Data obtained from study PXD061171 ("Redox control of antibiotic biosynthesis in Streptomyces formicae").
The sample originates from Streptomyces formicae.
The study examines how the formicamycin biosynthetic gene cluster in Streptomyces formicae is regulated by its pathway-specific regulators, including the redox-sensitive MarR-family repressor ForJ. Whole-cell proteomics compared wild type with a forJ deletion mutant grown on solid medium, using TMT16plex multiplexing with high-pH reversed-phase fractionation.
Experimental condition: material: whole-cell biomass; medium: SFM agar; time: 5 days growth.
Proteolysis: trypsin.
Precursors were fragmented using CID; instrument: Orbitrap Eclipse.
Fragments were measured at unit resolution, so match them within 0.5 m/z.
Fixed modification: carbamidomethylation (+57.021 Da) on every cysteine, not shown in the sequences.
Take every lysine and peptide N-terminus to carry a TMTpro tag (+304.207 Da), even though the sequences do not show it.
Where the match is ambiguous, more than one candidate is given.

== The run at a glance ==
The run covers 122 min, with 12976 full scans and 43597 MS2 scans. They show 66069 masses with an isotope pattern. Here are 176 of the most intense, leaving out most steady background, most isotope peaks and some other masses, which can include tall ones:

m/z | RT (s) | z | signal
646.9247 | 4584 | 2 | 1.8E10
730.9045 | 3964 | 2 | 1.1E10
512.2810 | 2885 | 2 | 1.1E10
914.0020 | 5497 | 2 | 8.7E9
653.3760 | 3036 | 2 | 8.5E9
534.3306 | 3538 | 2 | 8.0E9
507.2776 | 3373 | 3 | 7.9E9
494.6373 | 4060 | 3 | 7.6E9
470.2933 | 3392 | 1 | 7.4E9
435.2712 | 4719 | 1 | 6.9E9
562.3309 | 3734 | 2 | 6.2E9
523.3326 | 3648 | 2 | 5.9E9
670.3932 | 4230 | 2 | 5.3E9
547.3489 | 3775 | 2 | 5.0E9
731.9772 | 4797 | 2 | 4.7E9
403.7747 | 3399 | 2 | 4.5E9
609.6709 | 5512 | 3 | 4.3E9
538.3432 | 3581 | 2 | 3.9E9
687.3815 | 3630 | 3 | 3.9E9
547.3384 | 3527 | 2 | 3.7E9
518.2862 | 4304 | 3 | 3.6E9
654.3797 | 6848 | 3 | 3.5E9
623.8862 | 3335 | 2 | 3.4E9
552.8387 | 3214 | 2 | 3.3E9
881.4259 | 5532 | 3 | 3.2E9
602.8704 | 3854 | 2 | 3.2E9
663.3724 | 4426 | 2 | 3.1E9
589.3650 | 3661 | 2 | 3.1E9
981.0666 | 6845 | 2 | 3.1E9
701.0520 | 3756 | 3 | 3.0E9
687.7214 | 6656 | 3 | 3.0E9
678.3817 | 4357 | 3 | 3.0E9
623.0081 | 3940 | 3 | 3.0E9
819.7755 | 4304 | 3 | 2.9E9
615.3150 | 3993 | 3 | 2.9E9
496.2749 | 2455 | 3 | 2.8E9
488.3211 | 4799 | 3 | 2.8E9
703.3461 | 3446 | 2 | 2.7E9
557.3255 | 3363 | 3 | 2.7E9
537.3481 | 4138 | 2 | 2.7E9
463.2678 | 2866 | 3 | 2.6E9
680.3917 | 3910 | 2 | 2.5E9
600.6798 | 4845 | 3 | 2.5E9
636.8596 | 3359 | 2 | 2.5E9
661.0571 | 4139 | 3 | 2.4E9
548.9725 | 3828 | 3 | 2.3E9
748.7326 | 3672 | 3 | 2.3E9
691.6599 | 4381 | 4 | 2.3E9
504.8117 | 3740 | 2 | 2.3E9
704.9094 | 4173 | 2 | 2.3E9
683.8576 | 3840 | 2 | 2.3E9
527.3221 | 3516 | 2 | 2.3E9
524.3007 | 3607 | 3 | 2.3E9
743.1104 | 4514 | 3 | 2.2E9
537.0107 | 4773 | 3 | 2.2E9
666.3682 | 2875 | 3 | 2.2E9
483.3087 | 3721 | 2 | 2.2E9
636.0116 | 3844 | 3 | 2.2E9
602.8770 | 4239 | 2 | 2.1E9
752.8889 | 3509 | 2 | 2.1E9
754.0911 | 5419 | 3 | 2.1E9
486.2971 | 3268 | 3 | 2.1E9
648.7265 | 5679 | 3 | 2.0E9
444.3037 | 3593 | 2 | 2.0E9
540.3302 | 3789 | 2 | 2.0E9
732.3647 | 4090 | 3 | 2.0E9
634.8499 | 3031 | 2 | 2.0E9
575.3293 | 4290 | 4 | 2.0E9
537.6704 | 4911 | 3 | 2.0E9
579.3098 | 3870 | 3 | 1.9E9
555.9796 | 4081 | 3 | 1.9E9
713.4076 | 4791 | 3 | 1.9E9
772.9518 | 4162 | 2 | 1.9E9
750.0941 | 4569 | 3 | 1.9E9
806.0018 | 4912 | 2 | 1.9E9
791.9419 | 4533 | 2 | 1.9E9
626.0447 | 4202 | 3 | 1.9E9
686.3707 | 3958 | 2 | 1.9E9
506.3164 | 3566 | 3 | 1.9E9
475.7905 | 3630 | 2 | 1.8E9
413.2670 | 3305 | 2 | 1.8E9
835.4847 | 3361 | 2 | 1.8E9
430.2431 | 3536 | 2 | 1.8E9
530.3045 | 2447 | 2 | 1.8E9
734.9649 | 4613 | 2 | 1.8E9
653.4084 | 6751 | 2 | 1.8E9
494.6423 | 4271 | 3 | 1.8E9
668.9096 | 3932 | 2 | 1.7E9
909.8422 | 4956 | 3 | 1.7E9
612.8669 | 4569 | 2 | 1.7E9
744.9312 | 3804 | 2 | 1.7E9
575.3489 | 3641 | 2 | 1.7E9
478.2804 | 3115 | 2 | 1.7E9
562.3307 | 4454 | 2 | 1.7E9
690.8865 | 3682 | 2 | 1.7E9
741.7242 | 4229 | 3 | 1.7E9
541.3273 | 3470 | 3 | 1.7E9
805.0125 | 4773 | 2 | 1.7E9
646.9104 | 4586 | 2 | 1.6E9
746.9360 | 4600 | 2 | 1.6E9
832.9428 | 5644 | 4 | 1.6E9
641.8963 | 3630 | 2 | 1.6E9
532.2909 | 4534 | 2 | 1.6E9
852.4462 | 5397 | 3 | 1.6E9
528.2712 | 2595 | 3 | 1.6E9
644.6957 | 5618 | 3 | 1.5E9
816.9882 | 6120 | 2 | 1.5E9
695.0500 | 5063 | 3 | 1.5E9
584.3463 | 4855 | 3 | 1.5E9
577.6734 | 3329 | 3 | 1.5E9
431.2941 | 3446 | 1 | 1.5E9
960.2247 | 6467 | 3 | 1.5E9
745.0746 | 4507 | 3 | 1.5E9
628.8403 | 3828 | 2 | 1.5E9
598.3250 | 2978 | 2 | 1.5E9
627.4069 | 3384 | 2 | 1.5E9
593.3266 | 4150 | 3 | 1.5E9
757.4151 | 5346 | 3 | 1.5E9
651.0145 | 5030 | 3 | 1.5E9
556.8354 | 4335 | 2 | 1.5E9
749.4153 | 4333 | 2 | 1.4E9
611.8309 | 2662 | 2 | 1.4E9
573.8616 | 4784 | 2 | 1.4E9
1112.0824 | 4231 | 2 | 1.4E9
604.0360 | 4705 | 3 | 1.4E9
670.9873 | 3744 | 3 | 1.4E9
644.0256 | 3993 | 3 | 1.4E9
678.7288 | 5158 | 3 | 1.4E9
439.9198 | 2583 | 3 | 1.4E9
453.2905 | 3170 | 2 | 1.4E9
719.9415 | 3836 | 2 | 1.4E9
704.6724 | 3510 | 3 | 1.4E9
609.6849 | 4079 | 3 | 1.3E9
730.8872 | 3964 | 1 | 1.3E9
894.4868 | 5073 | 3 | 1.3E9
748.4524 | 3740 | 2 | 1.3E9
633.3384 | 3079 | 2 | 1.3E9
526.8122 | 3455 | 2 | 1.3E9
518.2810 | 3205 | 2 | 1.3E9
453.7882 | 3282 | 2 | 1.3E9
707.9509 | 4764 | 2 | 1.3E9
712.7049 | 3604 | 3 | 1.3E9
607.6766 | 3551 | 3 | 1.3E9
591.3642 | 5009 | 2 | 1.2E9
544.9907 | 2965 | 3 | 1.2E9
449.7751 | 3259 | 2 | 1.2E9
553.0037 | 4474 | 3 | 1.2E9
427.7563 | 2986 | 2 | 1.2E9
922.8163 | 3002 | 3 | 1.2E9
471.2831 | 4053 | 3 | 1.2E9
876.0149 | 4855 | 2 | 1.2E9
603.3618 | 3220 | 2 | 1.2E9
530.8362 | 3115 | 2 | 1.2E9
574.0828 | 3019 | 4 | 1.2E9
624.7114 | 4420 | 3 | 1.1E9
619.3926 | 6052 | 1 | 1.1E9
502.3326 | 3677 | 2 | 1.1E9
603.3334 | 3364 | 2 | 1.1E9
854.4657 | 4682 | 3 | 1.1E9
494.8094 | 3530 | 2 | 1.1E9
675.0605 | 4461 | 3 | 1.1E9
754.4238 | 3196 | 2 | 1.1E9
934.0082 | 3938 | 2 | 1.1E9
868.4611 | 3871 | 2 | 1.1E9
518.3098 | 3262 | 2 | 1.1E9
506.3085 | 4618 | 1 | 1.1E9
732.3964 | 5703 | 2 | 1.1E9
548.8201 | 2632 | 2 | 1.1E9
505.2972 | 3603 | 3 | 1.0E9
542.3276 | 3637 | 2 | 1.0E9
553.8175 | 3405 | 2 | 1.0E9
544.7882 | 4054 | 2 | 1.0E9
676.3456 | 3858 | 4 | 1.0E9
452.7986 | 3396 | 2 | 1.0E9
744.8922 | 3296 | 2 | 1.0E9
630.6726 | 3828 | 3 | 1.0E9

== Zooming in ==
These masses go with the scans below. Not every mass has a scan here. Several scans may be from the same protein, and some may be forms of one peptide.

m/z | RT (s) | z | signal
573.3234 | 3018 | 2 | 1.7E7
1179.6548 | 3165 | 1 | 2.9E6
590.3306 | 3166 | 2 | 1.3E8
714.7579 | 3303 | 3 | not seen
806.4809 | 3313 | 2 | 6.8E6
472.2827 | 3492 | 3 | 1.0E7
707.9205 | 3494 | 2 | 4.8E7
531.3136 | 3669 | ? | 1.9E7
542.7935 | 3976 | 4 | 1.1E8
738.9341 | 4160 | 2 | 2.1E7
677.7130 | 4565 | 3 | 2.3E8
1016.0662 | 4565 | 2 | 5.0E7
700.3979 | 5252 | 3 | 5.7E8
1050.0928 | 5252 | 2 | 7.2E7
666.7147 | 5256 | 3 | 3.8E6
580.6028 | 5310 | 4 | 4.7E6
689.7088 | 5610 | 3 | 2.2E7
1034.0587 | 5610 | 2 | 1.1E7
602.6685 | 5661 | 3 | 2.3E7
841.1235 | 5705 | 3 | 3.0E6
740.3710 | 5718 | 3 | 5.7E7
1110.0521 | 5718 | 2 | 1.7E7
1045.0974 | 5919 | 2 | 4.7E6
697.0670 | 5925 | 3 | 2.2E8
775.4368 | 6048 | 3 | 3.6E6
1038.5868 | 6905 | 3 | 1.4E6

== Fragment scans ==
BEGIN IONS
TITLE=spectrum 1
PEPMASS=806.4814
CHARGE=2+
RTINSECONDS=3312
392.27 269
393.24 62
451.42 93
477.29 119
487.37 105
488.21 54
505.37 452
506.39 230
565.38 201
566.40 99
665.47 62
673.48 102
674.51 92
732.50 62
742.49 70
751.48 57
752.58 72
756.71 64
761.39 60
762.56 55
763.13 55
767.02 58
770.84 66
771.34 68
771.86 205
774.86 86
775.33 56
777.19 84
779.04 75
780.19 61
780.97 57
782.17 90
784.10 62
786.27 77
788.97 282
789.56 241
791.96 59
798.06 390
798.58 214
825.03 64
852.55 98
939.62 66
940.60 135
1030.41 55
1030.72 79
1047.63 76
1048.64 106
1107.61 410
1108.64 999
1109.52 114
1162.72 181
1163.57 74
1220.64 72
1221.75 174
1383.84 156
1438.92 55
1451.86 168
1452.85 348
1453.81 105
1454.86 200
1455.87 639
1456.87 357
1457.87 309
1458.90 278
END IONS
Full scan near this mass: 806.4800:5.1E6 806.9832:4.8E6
Likeliest peptide: SLPASTSVNK
Conf.: 0.99
Peak labels:
b(1) 392.27
b(1) iso1 393.24
y(1) 451.42
a(2) 477.29
b(2)-H2O 487.37
b(2) 505.37
y(2) 565.38
y(2) iso1 566.40
b(4) 673.48
a(5) 732.50
b(5)-H2O 742.49
y(4) 751.48
y(5) 852.55
y(6) 939.62
b(8) 1047.63
y(8) 1107.61
y(9) 1220.64

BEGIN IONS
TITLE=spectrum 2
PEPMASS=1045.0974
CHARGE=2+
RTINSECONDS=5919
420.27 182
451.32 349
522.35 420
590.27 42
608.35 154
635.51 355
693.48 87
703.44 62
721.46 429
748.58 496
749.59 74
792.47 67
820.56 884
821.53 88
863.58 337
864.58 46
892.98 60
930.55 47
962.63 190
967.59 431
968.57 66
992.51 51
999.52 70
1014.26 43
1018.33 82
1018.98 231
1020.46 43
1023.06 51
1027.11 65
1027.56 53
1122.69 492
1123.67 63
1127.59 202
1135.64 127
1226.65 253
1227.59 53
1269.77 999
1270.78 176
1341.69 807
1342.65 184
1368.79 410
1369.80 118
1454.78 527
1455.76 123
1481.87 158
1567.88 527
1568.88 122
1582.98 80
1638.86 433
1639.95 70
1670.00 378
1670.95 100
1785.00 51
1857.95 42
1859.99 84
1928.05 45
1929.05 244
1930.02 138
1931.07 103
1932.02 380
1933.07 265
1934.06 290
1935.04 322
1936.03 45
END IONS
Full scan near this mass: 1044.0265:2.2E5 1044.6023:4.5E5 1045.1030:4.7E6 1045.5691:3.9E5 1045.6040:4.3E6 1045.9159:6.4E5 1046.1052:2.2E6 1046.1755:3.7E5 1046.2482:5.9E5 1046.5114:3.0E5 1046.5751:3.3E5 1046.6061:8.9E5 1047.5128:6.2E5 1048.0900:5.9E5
Likeliest peptide: DSTLVFCVDILAK
Conf.: 0.99
Peak labels:
b(1) 420.27
y(1) 451.32
y(2) 522.35
b(3)-H2O 590.27
b(3) 608.35
y(3) 635.51
a(4) 693.48
b(4)-H2O 703.44
b(4) 721.46
y(4) 748.58
y(4) iso1 749.59
a(5) 792.47
b(5) 820.56
b(5) iso1 821.53
y(5) 863.58
y(5) iso1 864.58
y(6) 962.63
b(6) 967.59
b(6) iso1 968.57
y(7) 1122.69
y(7) iso1 1123.67
b(7) 1127.59
b(8) 1226.65
b(8) iso1 1227.59
y(8) 1269.77
y(8) iso1 1270.78
b(9) 1341.69
b(9) iso1 1342.65
y(9) 1368.79
y(9) iso1 1369.80
b(10) 1454.78
b(10) iso1 1455.76
y(10) 1481.87
b(11) 1567.88
b(11) iso1 1568.88
y(11) 1582.98
b(12) 1638.86
b(12) iso1 1639.95
y(12) 1670.00
y(12) iso1 1670.95

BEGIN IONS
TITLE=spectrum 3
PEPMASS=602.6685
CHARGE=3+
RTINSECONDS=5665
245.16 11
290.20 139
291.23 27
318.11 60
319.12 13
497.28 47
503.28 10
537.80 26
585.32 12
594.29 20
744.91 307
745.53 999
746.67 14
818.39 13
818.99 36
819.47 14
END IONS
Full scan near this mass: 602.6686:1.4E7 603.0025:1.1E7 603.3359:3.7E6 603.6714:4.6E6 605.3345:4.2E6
Likeliest peptide: unknown

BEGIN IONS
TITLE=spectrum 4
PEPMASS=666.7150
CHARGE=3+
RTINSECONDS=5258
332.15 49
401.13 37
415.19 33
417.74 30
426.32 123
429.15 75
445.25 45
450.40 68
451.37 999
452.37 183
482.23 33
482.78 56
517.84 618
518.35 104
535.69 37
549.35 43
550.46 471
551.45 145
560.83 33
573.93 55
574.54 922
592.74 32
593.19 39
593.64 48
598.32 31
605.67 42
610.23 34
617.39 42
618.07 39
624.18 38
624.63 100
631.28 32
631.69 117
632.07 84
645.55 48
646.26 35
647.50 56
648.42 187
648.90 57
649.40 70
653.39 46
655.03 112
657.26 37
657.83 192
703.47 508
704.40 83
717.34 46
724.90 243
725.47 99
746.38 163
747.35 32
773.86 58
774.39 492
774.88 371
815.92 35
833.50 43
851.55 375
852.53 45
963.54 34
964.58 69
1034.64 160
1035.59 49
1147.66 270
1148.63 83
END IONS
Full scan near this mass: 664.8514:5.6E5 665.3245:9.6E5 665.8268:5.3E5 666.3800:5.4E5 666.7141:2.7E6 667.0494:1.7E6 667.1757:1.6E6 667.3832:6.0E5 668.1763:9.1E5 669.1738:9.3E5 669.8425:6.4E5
Likeliest peptide: QGGGVPYAIWDVK
Conf.: 0.99
Peak labels:
y(4)++ 426.32
y(1) 451.37
y(1) iso1 452.37
b(8)++ 517.84
y(2) 550.46
y(2) iso1 551.45
b(9)++ 574.54
y(3)-H2O 647.50
y(8)++ or y(3)-NH3 648.42
b(5) 703.47
b(5) iso1 704.40
b(11)++ 724.90
b(12)++ 774.39
y(4)-H2O 833.50
y(4) 851.55
y(4) iso1 852.53
b(7) 963.54
y(5) 964.58
b(8) 1034.64
b(9) 1147.66
b(9) iso1 1148.63

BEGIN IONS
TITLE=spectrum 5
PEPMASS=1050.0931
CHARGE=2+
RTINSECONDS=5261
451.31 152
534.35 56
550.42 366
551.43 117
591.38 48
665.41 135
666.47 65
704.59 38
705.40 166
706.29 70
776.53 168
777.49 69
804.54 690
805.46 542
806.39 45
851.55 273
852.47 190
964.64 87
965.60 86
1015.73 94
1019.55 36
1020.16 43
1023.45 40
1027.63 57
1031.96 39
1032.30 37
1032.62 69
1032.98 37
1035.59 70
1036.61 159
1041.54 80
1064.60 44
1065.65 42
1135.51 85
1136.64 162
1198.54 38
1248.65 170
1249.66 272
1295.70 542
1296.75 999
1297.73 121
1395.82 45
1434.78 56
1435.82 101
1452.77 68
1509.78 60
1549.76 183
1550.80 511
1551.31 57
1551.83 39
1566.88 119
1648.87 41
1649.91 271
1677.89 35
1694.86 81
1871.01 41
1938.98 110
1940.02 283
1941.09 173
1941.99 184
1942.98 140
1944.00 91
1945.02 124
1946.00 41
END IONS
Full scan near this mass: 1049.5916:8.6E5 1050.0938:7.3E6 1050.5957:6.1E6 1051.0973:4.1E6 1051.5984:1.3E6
Compared with scan 4, the neutral mass is about 101.05 Da heavier. Shared peaks include that scan's y(1), y(2), y(4) and y(5). Moved by the same mass: that scan's b(5) to 804.54 (b(6) here), b(7) to 1064.60 (b(8) here), b(8) to 1135.51 (b(9) here), b(9) to 1248.65 (b(10) here).
Likeliest peptide: TQGGGVPYAIWDVK
Conf.: 0.99
Peak labels:
y(1) 451.31
b(2) 534.35
y(2) 550.42
y(2) iso1 551.43
b(3) 591.38
y(3) 665.41
y(3) iso1 666.47
b(5) 705.40
b(5) iso1 706.29
a(6) 776.53
b(6) 804.54
y(4) 851.55
y(4) iso1 852.47
y(5) 964.64
y(6) 1035.59
a(8) 1036.61
b(8) 1064.60
b(9) 1135.51
y(7) 1198.54
b(10) 1248.65
y(8) 1295.70
b(12) 1549.76
b(13) 1648.87

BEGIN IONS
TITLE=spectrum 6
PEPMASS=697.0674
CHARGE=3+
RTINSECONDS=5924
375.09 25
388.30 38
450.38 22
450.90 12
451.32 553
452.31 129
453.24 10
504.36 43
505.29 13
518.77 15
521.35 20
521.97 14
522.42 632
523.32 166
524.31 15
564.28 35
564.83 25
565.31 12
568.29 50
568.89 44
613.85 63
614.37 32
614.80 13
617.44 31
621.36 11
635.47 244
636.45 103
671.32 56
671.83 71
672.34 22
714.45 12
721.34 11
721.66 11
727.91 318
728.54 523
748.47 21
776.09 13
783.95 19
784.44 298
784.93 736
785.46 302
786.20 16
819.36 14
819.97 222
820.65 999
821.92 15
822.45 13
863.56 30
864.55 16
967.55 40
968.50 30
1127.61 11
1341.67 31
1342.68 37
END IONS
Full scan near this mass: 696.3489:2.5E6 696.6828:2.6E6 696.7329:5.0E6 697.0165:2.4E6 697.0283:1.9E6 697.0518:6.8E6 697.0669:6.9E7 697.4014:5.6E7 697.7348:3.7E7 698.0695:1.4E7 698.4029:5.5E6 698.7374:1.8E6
The same neutral mass as scan 2, in a different charge state and at about the same time. The peaks in common include that scan's b(6), b(7), b(9), y(1), y(2), y(3), y(4) and y(5).
Likeliest peptide: DSTLVFCVDILAK
Conf.: 0.99
Peak labels:
y(1) 451.32
y(1) iso1 452.31
y(2)-H2O 504.36
y(2)-H2O iso1 505.29
y(2) 522.42
y(2) iso1 523.32
b(7)++ 564.28
b(8)++ 613.85
y(3)-H2O 617.44
y(3) 635.47
y(3) iso1 636.45
b(9)++ 671.83
b(10)++ 727.91
y(4) 748.47
b(11)++ 784.44
b(12)++ 819.97
y(5) 863.56
y(5) iso1 864.55
b(6) 967.55
b(6) iso1 968.50
b(7) 1127.61
b(9) 1341.67

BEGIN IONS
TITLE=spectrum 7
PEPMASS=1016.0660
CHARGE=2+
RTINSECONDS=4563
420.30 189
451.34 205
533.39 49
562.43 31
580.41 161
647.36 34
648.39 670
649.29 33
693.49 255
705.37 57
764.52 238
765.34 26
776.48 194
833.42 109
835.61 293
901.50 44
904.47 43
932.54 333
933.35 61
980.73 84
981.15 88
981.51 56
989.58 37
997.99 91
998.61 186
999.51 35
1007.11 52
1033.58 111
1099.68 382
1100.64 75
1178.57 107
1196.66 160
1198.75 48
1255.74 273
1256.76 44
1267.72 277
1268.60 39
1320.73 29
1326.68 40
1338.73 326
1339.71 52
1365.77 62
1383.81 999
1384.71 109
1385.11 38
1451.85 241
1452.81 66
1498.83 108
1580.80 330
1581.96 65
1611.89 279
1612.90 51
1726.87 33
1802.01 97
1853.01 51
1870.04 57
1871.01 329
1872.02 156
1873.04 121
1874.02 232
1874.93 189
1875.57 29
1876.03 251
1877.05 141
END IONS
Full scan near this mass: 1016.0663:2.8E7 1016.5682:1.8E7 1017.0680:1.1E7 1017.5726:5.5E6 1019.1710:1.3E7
Likeliest peptide: DLDGAGVTYAALEK
Conf.: 0.99
Peak labels:
b(1) 420.30
y(1) 451.34
b(2) 533.39
y(2)-H2O 562.43
y(2) 580.41
b(3) 648.39
b(3) iso1 649.29
y(3) 693.49
b(4) 705.37
y(4) 764.52
y(4) iso1 765.34
b(5) 776.48
b(6) 833.42
y(5) 835.61
a(7) 904.47
b(7) 932.54
b(7) iso1 933.35
y(6) 998.61
y(6) iso1 999.51
precursor-H2O++ 1007.11
b(8) 1033.58
y(7) 1099.68
y(7) iso1 1100.64
b(9)-H2O 1178.57
b(9) 1196.66
y(8) 1198.75
y(9) 1255.74
y(9) iso1 1256.76
b(10) 1267.72
b(10) iso1 1268.60
b(11)-H2O 1320.73
y(10) 1326.68
b(11) 1338.73
b(11) iso1 1339.71
y(11)-H2O 1365.77
y(11) 1383.81
y(11) iso1 1384.71
b(12) 1451.85
b(12) iso1 1452.81
y(12) 1498.83
b(13) 1580.80
b(13) iso1 1581.96
y(13) 1611.89
y(13) iso1 1612.90

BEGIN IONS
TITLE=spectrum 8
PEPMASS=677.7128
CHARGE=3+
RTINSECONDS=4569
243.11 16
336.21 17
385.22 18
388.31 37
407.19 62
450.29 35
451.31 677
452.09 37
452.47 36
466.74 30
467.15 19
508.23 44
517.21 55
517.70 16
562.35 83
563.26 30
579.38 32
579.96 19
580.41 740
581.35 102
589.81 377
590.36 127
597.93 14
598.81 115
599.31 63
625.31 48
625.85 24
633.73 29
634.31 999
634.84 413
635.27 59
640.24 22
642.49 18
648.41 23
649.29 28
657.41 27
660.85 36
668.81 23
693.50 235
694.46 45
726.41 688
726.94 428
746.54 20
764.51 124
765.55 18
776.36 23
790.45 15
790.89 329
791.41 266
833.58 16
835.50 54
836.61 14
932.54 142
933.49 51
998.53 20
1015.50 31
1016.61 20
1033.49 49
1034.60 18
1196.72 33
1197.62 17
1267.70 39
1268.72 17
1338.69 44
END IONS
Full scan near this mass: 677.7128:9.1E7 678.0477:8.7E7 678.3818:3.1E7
Same neutral mass as scan 7, at another charge and at about the same time. Shared peaks include that scan's b(10), b(11), y(1), y(2), y(3), y(4), y(5) and y(6).
Likeliest peptide: DLDGAGVTYAALEK
Conf.: 0.99
Peak labels:
y(1) 451.31
b(7)++ 466.74
b(8)++ 517.21
y(2)-H2O 562.35
y(2)-H2O iso1 563.26
y(2) 580.41
y(2) iso1 581.35
b(9)-H2O++ 589.81
b(9)++ 598.81
b(10)-H2O++ 625.31
b(10)++ 634.31
b(3) 648.41
b(11)-H2O++ 660.85
y(3) 693.50
y(3) iso1 694.46
b(12)++ 726.41
y(4) 764.51
y(4) iso1 765.55
b(5) 776.36
b(13)++ 790.89
y(5) 835.50
y(5) iso1 836.61
b(7) 932.54
b(7) iso1 933.49
y(6) 998.53
b(8)-H2O 1015.50
b(8)-H2O iso1 1016.61
b(8) 1033.49
b(8) iso1 1034.60
b(9) 1196.72
b(9) iso1 1197.62
b(10) 1267.70
b(10) iso1 1268.72
b(11) 1338.69

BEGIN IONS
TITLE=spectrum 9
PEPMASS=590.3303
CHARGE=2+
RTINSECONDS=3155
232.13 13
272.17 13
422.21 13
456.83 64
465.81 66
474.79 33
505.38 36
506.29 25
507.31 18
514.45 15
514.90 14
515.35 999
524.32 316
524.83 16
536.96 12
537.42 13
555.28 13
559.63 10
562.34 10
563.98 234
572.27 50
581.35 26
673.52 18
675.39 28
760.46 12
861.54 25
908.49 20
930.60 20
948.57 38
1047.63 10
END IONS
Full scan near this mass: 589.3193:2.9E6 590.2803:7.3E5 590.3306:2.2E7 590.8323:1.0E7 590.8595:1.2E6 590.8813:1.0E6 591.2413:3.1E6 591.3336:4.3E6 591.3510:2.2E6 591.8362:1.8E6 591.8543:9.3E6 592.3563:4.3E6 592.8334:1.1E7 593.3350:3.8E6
Against scan 1, the neutral mass is about 432.30 Da lighter. Shared peaks include that scan's b(2) and b(8). Moved by the same mass: that scan's y(8) to 675.39 (y(7) here).
Likeliest peptide: SLPASTSVN
Conf.: 0.90
Peak labels:
y(2) 232.13
b(2) 505.38
precursor-H2O++ 581.35
y(7) 675.39
b(5) 760.46
b(6) 861.54
b(7)-H2O 930.60
b(7) 948.57
b(8) 1047.63

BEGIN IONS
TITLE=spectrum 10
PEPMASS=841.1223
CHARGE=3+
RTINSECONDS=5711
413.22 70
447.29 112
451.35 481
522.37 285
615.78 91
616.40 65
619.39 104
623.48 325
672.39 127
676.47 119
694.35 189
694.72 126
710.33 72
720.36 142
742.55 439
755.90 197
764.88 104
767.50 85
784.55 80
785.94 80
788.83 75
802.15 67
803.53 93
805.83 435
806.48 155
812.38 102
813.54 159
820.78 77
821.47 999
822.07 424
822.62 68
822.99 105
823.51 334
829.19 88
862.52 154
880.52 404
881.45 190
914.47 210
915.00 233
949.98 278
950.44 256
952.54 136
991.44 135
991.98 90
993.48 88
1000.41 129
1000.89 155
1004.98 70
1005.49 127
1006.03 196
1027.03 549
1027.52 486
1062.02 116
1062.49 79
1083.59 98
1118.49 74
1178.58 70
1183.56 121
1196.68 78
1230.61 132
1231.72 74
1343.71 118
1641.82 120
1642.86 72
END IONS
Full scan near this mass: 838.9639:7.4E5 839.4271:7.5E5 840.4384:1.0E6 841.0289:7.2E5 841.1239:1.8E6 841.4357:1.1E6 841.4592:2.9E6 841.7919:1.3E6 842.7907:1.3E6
Likeliest peptide: GDYLQAN[+0.9840]YLGQIWATAK
Conf.: 0.95
Peak labels:
y(1) 451.35
y(2) 522.37
b(8)++ 615.78
y(3) 623.48
b(9)++ 672.39
y(4)-H2O 676.47
y(4) 694.35
b(11)-H2O++ 755.90
b(11)++ 764.88
y(12)++ 820.78
y(5)-H2O 862.52
y(5) 880.52
b(13)++ 914.47
b(14)++ 949.98
b(6) 952.54
b(15)-H2O++ 991.44
y(6) 993.48
b(15)++ 1000.89
b(16)-H2O++ 1027.03
y(8) 1178.58
b(8) 1230.61
b(8) iso1 1231.72
b(9) 1343.71
b(12) 1641.82
b(12) iso1 1642.86

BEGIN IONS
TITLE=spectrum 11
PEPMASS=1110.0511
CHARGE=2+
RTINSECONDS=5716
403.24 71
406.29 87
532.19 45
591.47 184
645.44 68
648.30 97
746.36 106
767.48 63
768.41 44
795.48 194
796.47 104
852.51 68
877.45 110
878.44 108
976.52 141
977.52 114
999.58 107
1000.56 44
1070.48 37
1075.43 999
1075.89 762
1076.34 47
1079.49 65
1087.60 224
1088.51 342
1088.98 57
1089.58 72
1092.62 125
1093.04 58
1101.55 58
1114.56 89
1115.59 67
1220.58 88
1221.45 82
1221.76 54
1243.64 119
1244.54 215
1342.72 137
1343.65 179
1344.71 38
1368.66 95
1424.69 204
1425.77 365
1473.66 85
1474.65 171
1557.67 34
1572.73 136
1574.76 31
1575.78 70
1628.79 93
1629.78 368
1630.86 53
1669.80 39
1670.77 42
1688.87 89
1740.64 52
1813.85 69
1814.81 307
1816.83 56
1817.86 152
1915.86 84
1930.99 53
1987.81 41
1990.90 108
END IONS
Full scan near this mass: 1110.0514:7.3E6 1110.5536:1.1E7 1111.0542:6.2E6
Likeliest peptide: TGQGFGFDEVMTLELDR
Conf.: 0.99
Peak labels:
y(3) 403.24
b(1) 406.29
y(4) 532.19
b(3) 591.47
y(5) 645.44
b(4) 648.30
y(6) 746.36
a(5) 767.48
b(5) 795.48
b(5) iso1 796.47
b(6) 852.51
y(7) 877.45
y(8) 976.52
b(7) 999.58
b(7) iso1 1000.56
y(9)-H2O 1087.60
y(9)-NH3 1088.51
b(8) 1114.56
b(8) iso1 1115.59
y(10) 1220.58
y(10) iso1 1221.45
b(9) 1243.64
b(10) 1342.72
y(12) 1424.69
b(11) 1473.66
b(12)-NH3 1557.67
b(12) 1574.76
y(14) 1628.79
b(13)-H2O 1669.80
y(16) 1813.85
b(14) 1816.83

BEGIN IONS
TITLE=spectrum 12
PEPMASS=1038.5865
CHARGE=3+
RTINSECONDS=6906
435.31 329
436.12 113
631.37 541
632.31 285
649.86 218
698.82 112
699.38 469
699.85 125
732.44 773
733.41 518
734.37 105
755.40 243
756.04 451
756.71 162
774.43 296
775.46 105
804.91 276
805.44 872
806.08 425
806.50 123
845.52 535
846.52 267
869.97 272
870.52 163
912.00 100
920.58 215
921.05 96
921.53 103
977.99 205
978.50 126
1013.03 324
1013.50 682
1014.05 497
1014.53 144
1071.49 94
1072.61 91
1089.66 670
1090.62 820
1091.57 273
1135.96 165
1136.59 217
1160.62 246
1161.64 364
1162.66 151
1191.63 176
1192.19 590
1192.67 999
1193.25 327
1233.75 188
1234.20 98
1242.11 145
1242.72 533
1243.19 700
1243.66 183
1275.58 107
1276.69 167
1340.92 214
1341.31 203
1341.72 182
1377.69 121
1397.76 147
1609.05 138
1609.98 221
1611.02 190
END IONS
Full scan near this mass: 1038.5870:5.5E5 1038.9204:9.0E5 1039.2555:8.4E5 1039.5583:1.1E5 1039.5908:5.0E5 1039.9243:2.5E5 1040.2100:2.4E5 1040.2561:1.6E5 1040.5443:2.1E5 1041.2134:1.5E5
Likeliest peptide: DALAVAPLELVLVETDAPFLTPVPYR
Conf.: 0.90
Peak labels:
y(3) 435.31
y(3) iso1 436.12
y(5) 631.37
y(5) iso1 632.31
y(6) 732.44
b(5) 774.43
b(5) iso1 775.46
b(13)++ 805.44
y(7) or b(6) 845.52
b(16)++ 977.99
b(17)++ 1013.50
y(9) 1089.66
y(10) 1160.62
b(20)++ 1191.63
b(21)++ 1242.11
y(11) 1275.58
b(13) 1609.05

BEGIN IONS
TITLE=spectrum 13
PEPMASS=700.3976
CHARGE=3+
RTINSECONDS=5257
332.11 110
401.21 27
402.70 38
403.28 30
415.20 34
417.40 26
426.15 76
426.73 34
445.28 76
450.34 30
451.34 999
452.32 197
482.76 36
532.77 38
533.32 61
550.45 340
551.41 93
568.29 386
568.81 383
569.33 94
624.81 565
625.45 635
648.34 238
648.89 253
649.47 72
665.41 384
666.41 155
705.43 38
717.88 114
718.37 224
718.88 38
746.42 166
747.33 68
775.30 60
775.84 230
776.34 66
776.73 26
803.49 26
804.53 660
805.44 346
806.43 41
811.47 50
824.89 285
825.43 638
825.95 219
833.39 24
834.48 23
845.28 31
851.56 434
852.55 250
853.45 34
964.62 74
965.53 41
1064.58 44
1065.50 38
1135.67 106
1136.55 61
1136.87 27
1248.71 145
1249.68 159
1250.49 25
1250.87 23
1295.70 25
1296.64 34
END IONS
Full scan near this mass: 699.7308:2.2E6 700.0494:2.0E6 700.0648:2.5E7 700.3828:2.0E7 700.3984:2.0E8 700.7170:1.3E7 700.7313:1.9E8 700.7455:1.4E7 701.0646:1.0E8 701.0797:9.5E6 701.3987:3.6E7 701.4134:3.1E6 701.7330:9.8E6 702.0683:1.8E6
The same neutral mass as scan 5, in a different charge state and at about the same time. Recurring here: that scan's b(9), b(10), y(1), y(2), y(3), y(4), y(5) and y(8).
Likeliest peptide: TQGGGVPYAIWDVK
Conf.: 0.99
Peak labels:
y(1) 451.34
y(1) iso1 452.32
b(8)++ 532.77
y(2) 550.45
y(2) iso1 551.41
b(9)++ 568.29
b(10)++ 624.81
b(4) or y(8)++ 648.34
y(3) 665.41
y(3) iso1 666.41
b(5) 705.43
b(11)++ 718.37
y(11)-NH3++ or y(11)-H2O++ 746.42
b(12)++ 775.84
b(6) 804.53
b(6) iso1 805.44
b(13)++ 825.43
y(4) 851.56
y(4) iso1 852.55
y(5) 964.62
y(5) iso1 965.53
b(8) 1064.58
b(9) 1135.67
b(9) iso1 1136.55
b(10) 1248.71
y(8) 1295.70

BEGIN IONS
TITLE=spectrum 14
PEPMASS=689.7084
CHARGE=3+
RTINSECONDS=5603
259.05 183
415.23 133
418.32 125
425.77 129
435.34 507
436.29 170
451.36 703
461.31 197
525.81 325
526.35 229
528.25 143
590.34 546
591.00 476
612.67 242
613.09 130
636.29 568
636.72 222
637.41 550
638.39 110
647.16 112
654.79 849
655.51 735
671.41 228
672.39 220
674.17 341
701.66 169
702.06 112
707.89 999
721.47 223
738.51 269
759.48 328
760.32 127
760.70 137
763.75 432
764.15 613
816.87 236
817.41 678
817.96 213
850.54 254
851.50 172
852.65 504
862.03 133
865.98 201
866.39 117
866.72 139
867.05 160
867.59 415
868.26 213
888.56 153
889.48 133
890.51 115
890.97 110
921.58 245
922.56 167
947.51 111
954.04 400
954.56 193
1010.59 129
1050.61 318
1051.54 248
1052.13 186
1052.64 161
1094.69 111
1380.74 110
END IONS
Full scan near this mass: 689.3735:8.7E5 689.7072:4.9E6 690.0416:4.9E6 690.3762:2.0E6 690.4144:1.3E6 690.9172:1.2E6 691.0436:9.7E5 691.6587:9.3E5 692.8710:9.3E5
Likeliest peptide: LVGFEAEEEAPGVFLR
Conf.: 0.99
Peak labels:
b(1) 418.32
y(3) 435.34
y(3) iso1 436.29
b(8)++ 590.34
b(9)++ 654.79
y(6)-NH3 671.41
y(12)++ 674.17
b(4) 721.47
y(7) 759.48
y(7) iso1 760.32
b(13)++ 817.41
b(5) 850.54
b(5) iso1 851.50
y(8) 888.56
b(6) 921.58
b(6) iso1 922.56
b(7) 1050.61
b(7) iso1 1051.54

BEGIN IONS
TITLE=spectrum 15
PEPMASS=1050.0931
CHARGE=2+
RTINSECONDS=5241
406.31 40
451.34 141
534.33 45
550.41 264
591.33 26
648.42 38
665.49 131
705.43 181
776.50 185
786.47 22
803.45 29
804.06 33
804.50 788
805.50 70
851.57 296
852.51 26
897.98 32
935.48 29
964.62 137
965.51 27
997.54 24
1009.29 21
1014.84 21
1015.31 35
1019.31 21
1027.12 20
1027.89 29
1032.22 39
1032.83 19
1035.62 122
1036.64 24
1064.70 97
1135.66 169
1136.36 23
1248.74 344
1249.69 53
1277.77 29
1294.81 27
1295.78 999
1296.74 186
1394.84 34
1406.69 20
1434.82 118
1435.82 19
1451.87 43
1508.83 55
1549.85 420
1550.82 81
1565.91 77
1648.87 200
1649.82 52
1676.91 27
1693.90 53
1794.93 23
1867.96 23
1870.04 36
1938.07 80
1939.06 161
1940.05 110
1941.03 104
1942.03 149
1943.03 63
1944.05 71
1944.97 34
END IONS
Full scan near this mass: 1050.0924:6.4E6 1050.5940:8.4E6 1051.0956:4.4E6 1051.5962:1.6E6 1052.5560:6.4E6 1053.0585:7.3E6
Same precursor as scan 5 and at about the same time. Recurring here: scan 5's b(13), y(1), y(2), y(3), y(4), y(5), y(6) and y(8).
Likeliest peptide: TQGGGVPYAIWDVK
Conf.: 0.99
Peak labels:
b(1) 406.31
y(1) 451.34
b(2) 534.33
y(2) 550.41
b(3) 591.33
y(3) 665.49
b(5) 705.43
a(6) 776.50
b(6)-H2O 786.47
b(6) 804.50
b(6) iso1 805.50
y(4) 851.57
y(4) iso1 852.51
y(5) 964.62
y(5) iso1 965.51
y(6) 1035.62
b(8) 1064.70
b(9) 1135.66
b(10) 1248.74
b(10) iso1 1249.69
y(8)-H2O 1277.77
y(8) 1295.78
y(8) iso1 1296.74
y(9) 1394.84
b(11) 1434.82
b(11) iso1 1435.82
y(10) 1451.87
y(11) 1508.83
b(12) 1549.85
b(12) iso1 1550.82
y(12) 1565.91
b(13) 1648.87
b(13) iso1 1649.82
y(13)-NH3 1676.91
y(13) 1693.90

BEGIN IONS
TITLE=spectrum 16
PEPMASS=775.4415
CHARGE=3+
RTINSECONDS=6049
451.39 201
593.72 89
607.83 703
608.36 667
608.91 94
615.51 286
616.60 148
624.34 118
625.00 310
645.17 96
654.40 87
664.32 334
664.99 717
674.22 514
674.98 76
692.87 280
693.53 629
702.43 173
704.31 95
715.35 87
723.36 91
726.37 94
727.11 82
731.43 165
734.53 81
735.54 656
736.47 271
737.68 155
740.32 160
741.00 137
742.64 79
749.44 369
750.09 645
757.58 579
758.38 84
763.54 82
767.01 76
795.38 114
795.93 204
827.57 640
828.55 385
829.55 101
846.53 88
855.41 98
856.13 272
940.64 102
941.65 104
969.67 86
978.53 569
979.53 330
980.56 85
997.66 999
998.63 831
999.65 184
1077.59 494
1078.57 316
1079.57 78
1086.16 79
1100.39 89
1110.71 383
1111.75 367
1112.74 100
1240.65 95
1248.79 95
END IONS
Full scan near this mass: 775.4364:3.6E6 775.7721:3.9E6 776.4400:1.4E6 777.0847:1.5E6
Likeliest peptide: MLADAGDVHLGLPDLLTIR
Conf.: 0.90
Peak labels:
b(9)++ 607.83
y(5) 615.51
y(5) iso1 616.60
y(11)++ 624.34
b(10)++ 664.32
y(12)++ 674.22
b(11)++ 692.87
y(13)++ 731.43
b(4) 735.54
b(4) iso1 736.47
b(12)++ 749.44
y(15)++ 795.38
y(7) 827.57
y(7) iso1 828.55
b(14)-H2O++ or b(6)-NH3 846.53
b(14)++ 855.41
y(8) 940.64
b(7) 978.53
b(7) iso1 979.53
y(9) 997.66
b(8) 1077.59
b(8) iso1 1078.57
y(10) 1110.71

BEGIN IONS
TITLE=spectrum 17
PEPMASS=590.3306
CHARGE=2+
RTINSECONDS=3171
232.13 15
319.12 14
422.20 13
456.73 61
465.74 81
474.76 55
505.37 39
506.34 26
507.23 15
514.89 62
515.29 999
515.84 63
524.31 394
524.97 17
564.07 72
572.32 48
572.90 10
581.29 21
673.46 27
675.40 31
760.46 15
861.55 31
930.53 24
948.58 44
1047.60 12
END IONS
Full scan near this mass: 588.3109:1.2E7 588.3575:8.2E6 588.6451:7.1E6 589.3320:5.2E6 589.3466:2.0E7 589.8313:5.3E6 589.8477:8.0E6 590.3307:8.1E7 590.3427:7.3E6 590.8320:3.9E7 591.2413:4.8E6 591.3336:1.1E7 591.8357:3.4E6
Same precursor as scan 9 and at about the same time. Shared peaks include that scan's b(2), b(5), b(6), b(7), b(8), y(2) and y(7).
Likeliest peptide: SLPASTSVN
Conf.: 0.90
Peak labels:
y(2) 232.13
y(3) 319.12
b(2) 505.37
precursor-H2O++ 581.29
b(4) 673.46
y(7) 675.40
b(5) 760.46
b(6) 861.55
b(7)-H2O 930.53
b(7) 948.58
b(8) 1047.60

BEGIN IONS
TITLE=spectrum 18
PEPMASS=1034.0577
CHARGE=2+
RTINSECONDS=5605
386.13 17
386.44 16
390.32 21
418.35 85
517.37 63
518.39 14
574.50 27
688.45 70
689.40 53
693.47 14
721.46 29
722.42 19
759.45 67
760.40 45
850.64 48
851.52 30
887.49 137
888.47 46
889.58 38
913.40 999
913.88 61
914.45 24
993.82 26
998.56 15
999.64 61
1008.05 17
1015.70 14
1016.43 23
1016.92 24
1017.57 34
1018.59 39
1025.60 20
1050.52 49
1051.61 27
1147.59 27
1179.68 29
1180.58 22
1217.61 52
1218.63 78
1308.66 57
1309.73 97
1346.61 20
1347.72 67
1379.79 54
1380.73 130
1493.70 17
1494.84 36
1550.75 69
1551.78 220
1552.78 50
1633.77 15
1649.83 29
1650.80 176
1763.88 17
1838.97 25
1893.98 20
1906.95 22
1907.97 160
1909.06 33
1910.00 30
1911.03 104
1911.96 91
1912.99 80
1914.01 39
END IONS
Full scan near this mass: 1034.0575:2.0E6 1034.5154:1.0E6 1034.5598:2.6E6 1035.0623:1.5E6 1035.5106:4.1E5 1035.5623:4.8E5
The same neutral mass as scan 14, at another charge and at about the same time. Recurring here: that scan's b(1), b(4), b(5), b(7) and y(7).
Likeliest peptide: LVGFEAEEEAPGVFLR
Conf.: 0.99
Peak labels:
a(1) 390.32
b(1) 418.35
b(2) 517.37
b(2) iso1 518.39
b(3) 574.50
y(6) 688.45
a(4) 693.47
b(4) 721.46
y(7) 759.45
b(5) 850.64
b(5) iso1 851.52
y(9)-H2O 999.64
y(9) 1017.57
b(7) 1050.52
b(7) iso1 1051.61
b(8) 1179.68
b(8) iso1 1180.58
y(11) 1217.61
b(9) 1308.66
b(10) 1379.79
y(13) 1493.70
y(14) 1550.75
y(15) 1649.83

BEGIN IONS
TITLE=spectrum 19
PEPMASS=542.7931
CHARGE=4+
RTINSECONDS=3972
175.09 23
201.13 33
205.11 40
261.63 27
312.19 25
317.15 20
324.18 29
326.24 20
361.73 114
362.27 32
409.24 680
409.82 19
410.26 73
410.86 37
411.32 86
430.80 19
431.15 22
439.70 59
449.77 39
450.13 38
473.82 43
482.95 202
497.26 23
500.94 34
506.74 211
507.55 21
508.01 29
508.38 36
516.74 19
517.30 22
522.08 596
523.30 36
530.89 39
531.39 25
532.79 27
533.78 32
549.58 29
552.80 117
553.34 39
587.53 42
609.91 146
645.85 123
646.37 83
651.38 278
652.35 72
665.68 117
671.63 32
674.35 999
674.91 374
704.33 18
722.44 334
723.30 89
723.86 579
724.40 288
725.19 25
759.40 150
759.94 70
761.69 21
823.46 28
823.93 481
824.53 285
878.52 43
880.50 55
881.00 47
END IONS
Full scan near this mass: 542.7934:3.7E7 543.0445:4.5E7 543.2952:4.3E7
Likeliest peptide: ARDEVASAWGVAELPHR
Conf.: 0.99
Peak labels:
y(1) 175.09
y(2) 312.19
y(6)++ 361.73
y(3) 409.24
y(7)++ 411.32
y(4) 522.08
y(9)++ 532.79
b(8)++ 552.80
b(9)++ 645.85
y(5) 651.38
y(5) iso1 652.35
b(16)+++ or b(10)-H2O++ 665.68
b(10)++ 674.35
y(6) 722.44
y(6) iso1 723.30
b(11)++ 723.86
b(12)++ or b(4)-NH3 759.40
b(13)++ 823.93
y(8) 878.52
b(14)++ 880.50

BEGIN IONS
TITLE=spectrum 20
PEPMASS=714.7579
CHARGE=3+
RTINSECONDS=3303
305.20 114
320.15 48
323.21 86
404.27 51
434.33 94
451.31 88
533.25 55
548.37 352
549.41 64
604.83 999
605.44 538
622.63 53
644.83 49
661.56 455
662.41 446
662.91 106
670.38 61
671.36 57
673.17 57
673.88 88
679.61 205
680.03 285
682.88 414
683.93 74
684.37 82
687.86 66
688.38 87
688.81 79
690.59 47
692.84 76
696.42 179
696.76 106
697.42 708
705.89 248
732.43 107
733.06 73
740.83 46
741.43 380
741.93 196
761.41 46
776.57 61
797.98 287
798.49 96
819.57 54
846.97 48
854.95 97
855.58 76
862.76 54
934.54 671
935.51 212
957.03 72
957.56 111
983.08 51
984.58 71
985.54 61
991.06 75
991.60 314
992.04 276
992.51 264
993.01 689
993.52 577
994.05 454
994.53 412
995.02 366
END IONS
Likeliest peptide: EVAQSN[+0.9840]KDLPK
Conf.: 0.98
Peak labels:
b(1) 434.33
y(1) 451.31
b(2) 533.25
y(2) 548.37
y(2) iso1 549.41
y(5)++ 604.83
y(3) 661.56
b(7)++ 684.37
y(7)++ 705.89
b(4) 732.43
b(8)++ 741.43
y(4) 776.57
b(9)++ 797.98
b(5) 819.57
y(10)++ 854.95
b(6) 934.54
b(6) iso1 935.51

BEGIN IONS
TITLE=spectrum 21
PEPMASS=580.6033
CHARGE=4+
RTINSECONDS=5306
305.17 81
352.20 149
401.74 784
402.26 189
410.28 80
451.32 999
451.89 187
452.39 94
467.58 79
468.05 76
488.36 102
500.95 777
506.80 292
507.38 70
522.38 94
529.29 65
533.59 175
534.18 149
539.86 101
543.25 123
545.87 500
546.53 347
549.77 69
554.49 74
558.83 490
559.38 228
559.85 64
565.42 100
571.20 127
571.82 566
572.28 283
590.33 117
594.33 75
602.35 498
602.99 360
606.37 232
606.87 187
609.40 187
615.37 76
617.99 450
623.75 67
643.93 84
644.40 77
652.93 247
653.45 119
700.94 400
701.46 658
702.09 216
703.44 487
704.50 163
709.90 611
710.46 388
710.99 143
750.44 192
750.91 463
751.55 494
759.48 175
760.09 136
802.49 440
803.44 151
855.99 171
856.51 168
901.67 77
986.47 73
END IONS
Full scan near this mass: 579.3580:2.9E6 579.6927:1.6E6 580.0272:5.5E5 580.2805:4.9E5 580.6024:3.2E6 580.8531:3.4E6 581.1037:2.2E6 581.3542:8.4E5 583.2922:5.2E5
Likeliest peptide: DVALVVNTLDRPISAK
Conf.: 0.99
Peak labels:
y(3)++ 305.17
y(5)++ 410.28
y(1) 451.32
y(6)++ 488.36
y(11)+++ 506.80
y(2) 522.38
y(12)+++ 539.86
y(7)++ 545.87
b(8)-H2O++ 549.77
b(8)++ 558.83
b(3)-H2O 572.28
b(3) 590.33
y(8)++ 602.35
b(9)-H2O++ 606.37
y(3) 609.40
b(9)++ 615.37
y(9)++ 652.93
b(4) 703.44
b(4) iso1 704.50
y(10)++ 709.90
b(11)++ 750.91
y(11)++ 759.48
b(5) 802.49
b(5) iso1 803.44
b(13)++ 855.99
b(6) 901.67

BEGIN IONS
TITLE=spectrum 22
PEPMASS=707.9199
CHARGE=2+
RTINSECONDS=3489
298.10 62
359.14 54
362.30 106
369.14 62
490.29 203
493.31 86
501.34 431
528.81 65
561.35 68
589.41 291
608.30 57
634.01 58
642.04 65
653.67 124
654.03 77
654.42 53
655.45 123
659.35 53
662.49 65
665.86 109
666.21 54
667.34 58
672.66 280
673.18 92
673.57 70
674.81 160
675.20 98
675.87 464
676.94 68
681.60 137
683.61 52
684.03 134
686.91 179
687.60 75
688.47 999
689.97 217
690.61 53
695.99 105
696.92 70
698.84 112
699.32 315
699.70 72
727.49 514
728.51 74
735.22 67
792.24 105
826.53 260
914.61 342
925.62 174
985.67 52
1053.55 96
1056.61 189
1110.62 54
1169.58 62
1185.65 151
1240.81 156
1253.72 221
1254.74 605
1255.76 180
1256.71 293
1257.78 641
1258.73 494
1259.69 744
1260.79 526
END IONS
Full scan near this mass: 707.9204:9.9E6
Likeliest peptide: GQVVPEAAIAR
Conf.: 0.99
Peak labels:
y(3) 359.14
b(1) 362.30
b(2) 490.29
y(5) 501.34
a(3) 561.35
b(3) 589.41
b(4) 688.47
precursor-H2O++ 699.32
y(7) 727.49
y(7) iso1 728.51
y(8) 826.53
b(6) 914.61
y(9) 925.62
b(7) 985.67
y(10) 1053.55
b(8) 1056.61
b(10) 1240.81

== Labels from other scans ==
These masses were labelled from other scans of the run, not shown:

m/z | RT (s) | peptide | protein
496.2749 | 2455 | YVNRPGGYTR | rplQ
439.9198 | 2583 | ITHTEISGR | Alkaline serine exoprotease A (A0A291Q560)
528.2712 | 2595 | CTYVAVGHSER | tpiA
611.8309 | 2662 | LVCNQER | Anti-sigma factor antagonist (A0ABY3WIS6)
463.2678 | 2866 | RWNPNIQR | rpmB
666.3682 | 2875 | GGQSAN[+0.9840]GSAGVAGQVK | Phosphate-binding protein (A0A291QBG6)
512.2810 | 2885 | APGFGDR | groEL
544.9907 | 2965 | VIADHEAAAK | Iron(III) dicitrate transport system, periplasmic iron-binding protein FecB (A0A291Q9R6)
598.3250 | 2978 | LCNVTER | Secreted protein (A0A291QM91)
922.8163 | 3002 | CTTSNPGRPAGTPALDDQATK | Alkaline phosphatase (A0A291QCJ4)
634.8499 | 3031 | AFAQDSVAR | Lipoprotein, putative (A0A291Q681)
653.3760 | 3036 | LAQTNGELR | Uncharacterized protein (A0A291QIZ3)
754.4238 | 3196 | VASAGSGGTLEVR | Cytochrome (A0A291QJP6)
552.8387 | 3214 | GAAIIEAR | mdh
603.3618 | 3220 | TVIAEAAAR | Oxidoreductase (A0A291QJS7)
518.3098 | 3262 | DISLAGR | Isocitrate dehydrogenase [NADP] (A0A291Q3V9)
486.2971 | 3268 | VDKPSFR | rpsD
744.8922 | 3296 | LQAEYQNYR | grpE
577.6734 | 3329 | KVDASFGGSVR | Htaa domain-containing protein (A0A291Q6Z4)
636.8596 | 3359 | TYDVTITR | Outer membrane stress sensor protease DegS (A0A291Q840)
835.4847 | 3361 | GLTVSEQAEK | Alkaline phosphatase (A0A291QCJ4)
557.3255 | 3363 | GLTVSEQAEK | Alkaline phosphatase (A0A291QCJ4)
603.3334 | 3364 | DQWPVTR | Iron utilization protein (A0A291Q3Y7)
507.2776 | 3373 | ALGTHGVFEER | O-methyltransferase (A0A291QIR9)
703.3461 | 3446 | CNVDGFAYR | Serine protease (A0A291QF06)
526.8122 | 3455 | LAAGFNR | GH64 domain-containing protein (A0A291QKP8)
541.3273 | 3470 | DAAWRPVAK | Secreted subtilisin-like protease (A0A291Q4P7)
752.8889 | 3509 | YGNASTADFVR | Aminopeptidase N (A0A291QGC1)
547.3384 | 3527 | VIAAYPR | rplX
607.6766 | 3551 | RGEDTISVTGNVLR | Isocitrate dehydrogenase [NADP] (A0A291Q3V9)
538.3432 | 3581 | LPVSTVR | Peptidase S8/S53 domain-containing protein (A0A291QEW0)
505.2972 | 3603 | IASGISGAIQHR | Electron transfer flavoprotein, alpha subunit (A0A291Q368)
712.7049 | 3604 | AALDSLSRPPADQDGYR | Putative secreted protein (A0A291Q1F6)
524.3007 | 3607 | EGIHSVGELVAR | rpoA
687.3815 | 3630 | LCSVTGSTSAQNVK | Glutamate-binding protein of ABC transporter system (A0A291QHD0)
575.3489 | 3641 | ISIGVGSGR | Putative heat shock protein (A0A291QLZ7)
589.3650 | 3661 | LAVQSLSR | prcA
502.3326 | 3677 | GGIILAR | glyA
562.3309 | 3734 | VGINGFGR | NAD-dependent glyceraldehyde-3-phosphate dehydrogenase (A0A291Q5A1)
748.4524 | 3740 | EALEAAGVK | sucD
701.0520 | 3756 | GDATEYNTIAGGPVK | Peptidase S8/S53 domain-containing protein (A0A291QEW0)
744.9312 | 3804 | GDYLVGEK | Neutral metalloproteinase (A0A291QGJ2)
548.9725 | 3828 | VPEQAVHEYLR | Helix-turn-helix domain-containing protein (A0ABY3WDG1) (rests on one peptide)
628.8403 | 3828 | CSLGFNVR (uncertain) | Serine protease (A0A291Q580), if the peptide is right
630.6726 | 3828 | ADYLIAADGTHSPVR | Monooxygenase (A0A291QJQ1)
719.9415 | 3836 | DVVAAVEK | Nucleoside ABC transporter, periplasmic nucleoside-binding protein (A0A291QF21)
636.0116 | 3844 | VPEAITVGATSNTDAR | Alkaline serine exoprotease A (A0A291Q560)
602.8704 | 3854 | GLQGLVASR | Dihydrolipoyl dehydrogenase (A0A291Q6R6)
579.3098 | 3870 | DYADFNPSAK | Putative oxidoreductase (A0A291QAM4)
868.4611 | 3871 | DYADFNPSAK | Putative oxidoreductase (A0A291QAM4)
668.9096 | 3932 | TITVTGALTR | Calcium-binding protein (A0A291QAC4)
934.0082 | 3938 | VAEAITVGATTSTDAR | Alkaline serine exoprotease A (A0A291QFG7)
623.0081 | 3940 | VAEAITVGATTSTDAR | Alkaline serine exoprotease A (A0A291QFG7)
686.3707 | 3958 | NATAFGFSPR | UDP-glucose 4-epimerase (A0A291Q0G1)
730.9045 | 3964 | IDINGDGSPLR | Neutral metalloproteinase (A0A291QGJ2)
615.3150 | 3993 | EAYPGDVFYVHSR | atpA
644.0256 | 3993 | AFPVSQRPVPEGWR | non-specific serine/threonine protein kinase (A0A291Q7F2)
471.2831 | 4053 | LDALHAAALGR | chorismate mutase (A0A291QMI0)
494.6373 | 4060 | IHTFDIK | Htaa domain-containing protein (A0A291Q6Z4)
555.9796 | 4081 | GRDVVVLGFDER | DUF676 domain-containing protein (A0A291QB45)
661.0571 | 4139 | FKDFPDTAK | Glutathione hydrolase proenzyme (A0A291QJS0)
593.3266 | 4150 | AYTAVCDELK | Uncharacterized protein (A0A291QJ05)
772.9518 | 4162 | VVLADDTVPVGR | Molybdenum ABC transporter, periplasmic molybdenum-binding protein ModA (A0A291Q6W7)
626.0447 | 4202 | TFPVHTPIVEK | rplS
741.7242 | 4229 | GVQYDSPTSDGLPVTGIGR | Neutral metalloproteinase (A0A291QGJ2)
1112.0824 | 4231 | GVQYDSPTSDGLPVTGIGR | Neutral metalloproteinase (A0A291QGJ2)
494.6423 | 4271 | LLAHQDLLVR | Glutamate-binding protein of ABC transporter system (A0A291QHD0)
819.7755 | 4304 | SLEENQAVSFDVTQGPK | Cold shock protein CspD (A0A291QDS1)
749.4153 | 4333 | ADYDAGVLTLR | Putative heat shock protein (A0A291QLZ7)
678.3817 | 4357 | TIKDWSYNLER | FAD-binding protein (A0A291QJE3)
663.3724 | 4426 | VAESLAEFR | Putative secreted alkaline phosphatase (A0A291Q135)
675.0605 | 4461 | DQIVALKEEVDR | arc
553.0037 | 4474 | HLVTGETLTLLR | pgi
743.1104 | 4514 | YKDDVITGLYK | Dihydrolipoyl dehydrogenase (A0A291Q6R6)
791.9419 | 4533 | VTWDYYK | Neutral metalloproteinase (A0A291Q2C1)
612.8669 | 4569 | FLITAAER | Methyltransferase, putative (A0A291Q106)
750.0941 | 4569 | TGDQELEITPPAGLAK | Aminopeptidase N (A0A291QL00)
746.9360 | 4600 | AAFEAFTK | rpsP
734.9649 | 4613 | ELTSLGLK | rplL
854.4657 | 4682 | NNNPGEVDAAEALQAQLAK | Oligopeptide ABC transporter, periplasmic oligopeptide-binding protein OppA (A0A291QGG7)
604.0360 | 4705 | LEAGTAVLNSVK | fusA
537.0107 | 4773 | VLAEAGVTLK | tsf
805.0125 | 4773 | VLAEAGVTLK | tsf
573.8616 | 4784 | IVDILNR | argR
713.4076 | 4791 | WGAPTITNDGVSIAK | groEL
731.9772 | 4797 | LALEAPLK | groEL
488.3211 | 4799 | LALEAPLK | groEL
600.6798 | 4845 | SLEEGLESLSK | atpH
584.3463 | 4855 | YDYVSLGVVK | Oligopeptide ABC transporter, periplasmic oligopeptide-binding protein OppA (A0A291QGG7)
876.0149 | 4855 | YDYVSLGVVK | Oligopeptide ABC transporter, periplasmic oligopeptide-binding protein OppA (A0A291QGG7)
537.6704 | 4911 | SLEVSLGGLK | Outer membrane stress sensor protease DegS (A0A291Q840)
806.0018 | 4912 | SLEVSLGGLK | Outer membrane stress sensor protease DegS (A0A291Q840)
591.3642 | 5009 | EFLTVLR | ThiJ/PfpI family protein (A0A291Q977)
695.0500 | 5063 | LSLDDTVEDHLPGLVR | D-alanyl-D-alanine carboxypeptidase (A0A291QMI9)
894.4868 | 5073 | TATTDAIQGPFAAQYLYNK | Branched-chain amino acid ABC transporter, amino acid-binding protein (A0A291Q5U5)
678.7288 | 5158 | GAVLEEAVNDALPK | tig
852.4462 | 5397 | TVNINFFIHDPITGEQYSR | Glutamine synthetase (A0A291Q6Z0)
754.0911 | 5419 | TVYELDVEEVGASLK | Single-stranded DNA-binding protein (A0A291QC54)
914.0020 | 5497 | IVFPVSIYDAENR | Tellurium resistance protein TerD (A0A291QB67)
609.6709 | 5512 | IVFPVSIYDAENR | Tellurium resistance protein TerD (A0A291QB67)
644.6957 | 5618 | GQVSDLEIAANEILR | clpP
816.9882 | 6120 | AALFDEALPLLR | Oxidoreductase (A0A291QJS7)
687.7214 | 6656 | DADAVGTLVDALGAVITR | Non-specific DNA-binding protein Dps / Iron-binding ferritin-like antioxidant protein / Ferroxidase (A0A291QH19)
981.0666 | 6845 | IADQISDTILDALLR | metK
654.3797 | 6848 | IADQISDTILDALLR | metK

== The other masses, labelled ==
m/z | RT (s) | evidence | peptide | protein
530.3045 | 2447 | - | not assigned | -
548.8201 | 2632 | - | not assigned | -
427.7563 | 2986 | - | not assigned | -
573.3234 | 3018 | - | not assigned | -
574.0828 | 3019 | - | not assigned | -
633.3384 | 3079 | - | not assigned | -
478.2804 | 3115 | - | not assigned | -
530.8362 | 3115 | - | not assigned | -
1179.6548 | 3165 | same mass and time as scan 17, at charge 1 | SLPASTSVN | Uncharacterized protein (A0A291Q967)
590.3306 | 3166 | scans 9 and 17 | SLPASTSVN | Uncharacterized protein (A0A291Q967)
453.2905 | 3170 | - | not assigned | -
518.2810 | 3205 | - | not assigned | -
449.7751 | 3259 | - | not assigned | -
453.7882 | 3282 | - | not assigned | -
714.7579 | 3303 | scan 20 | EVAQSN[+0.9840]KDLPK | peptidylprolyl isomerase (A0A291Q428)
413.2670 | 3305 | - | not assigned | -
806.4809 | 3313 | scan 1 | SLPASTSVNK | Uncharacterized protein (A0A291Q967)
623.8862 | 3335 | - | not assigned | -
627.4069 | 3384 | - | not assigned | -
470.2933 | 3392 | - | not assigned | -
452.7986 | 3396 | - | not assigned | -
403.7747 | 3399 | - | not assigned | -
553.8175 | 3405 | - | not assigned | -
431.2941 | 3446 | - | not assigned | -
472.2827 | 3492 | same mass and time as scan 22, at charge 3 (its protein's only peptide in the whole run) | GQVVPEAAIAR | Putative metal-dependent phosphoesterases (PHP family) (A0A291QFJ5) (rests on one peptide)
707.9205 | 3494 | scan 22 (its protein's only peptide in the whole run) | GQVVPEAAIAR | Putative metal-dependent phosphoesterases (PHP family) (A0A291QFJ5) (rests on one peptide)
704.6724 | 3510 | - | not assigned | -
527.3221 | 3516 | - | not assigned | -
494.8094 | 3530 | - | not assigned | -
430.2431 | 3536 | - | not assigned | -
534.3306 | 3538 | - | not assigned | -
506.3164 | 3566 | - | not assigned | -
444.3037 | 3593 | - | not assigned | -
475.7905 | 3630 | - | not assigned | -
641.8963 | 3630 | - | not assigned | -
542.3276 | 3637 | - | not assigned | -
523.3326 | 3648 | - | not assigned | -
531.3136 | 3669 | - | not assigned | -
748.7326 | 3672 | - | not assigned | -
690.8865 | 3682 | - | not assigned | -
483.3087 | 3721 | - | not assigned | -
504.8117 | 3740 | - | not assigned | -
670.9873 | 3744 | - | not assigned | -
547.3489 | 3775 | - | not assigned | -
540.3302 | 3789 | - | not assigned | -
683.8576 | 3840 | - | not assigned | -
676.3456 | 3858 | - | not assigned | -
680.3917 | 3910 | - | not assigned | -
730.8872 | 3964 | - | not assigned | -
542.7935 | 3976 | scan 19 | ARDEVASAWGVAELPHR | NADH-quinone oxidoreductase (A0A291QDF5)
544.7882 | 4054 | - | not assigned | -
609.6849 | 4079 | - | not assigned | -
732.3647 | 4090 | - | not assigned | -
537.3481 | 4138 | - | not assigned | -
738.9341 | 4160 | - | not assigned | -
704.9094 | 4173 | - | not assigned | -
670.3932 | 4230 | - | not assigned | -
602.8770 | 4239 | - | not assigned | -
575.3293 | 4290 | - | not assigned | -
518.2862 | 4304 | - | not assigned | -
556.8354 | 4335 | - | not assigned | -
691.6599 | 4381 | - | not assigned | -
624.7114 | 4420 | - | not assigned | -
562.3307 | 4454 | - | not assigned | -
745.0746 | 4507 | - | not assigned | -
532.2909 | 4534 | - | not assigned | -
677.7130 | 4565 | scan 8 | DLDGAGVTYAALEK | NADH-quinone oxidoreductase (A0A291QDF5)
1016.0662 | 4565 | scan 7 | DLDGAGVTYAALEK | NADH-quinone oxidoreductase (A0A291QDF5)
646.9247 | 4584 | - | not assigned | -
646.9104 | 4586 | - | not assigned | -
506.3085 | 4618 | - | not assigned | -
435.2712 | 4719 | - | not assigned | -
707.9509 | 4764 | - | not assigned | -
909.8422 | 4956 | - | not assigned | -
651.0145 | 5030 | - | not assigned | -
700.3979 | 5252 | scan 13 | TQGGGVPYAIWDVK | Uncharacterized protein (A0A291Q967)
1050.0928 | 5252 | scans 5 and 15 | TQGGGVPYAIWDVK | Uncharacterized protein (A0A291Q967)
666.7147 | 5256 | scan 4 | QGGGVPYAIWDVK | Uncharacterized protein (A0A291Q967)
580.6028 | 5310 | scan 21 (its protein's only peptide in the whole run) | DVALVVNTLDRPISAK | Glycosyl hydrolases family 39 N-terminal catalytic domain-containing protein (A0A291Q4J9) (rests on one peptide)
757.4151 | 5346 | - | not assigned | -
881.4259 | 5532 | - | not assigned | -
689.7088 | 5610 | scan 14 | LVGFEAEEEAPGVFLR | NADH-quinone oxidoreductase (A0A291QDF5)
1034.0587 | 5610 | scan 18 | LVGFEAEEEAPGVFLR | NADH-quinone oxidoreductase (A0A291QDF5)
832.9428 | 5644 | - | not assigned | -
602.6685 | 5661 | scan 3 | not assigned | -
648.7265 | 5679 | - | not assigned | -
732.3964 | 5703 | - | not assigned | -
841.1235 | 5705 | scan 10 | GDYLQAN[+0.9840]YLGQIWATAK | peptidylprolyl isomerase (A0A291Q428)
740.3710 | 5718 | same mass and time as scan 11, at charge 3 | TGQGFGFDEVMTLELDR | TerD domain-containing protein (A0A291QH69)
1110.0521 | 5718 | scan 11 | TGQGFGFDEVMTLELDR | TerD domain-containing protein (A0A291QH69)
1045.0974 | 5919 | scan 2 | DSTLVFCVDILAK | peptidylprolyl isomerase (A0A291Q428)
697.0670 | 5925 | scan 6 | DSTLVFCVDILAK | peptidylprolyl isomerase (A0A291Q428)
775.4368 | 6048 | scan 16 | MLADAGDVHLGLPDLLTIR | NADH-quinone oxidoreductase (A0A291QDF5)
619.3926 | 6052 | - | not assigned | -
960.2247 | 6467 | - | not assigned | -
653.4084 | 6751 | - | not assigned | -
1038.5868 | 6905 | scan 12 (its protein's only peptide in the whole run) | DALAVAPLELVLVETDAPFLTPVPYR | Deoxyribonuclease YcfH (A0A291Q996) (rests on one peptide)

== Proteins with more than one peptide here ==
- Scans 1, 4, 5, 9, 13, 15 and 17: 4 peptides of Uncharacterized protein (KY5_3090, A0A291Q967). These scans cover residues 101-114 and 176-185 of its 220 residues.
- Scans 2, 6, 10 and 20: 3 peptides of peptidylprolyl isomerase (KY5_1441c, A0A291Q428). These scans cover residues 95-111, 195-205 and 319-331 of its 331 residues.
- Scans 7, 8, 14, 16, 18 and 19: 4 peptides of NADH-quinone oxidoreductase (KY5_4713, A0A291QDF5). These scans cover residues 387-400, 406-421, 550-566 and 675-693 of its 837 residues.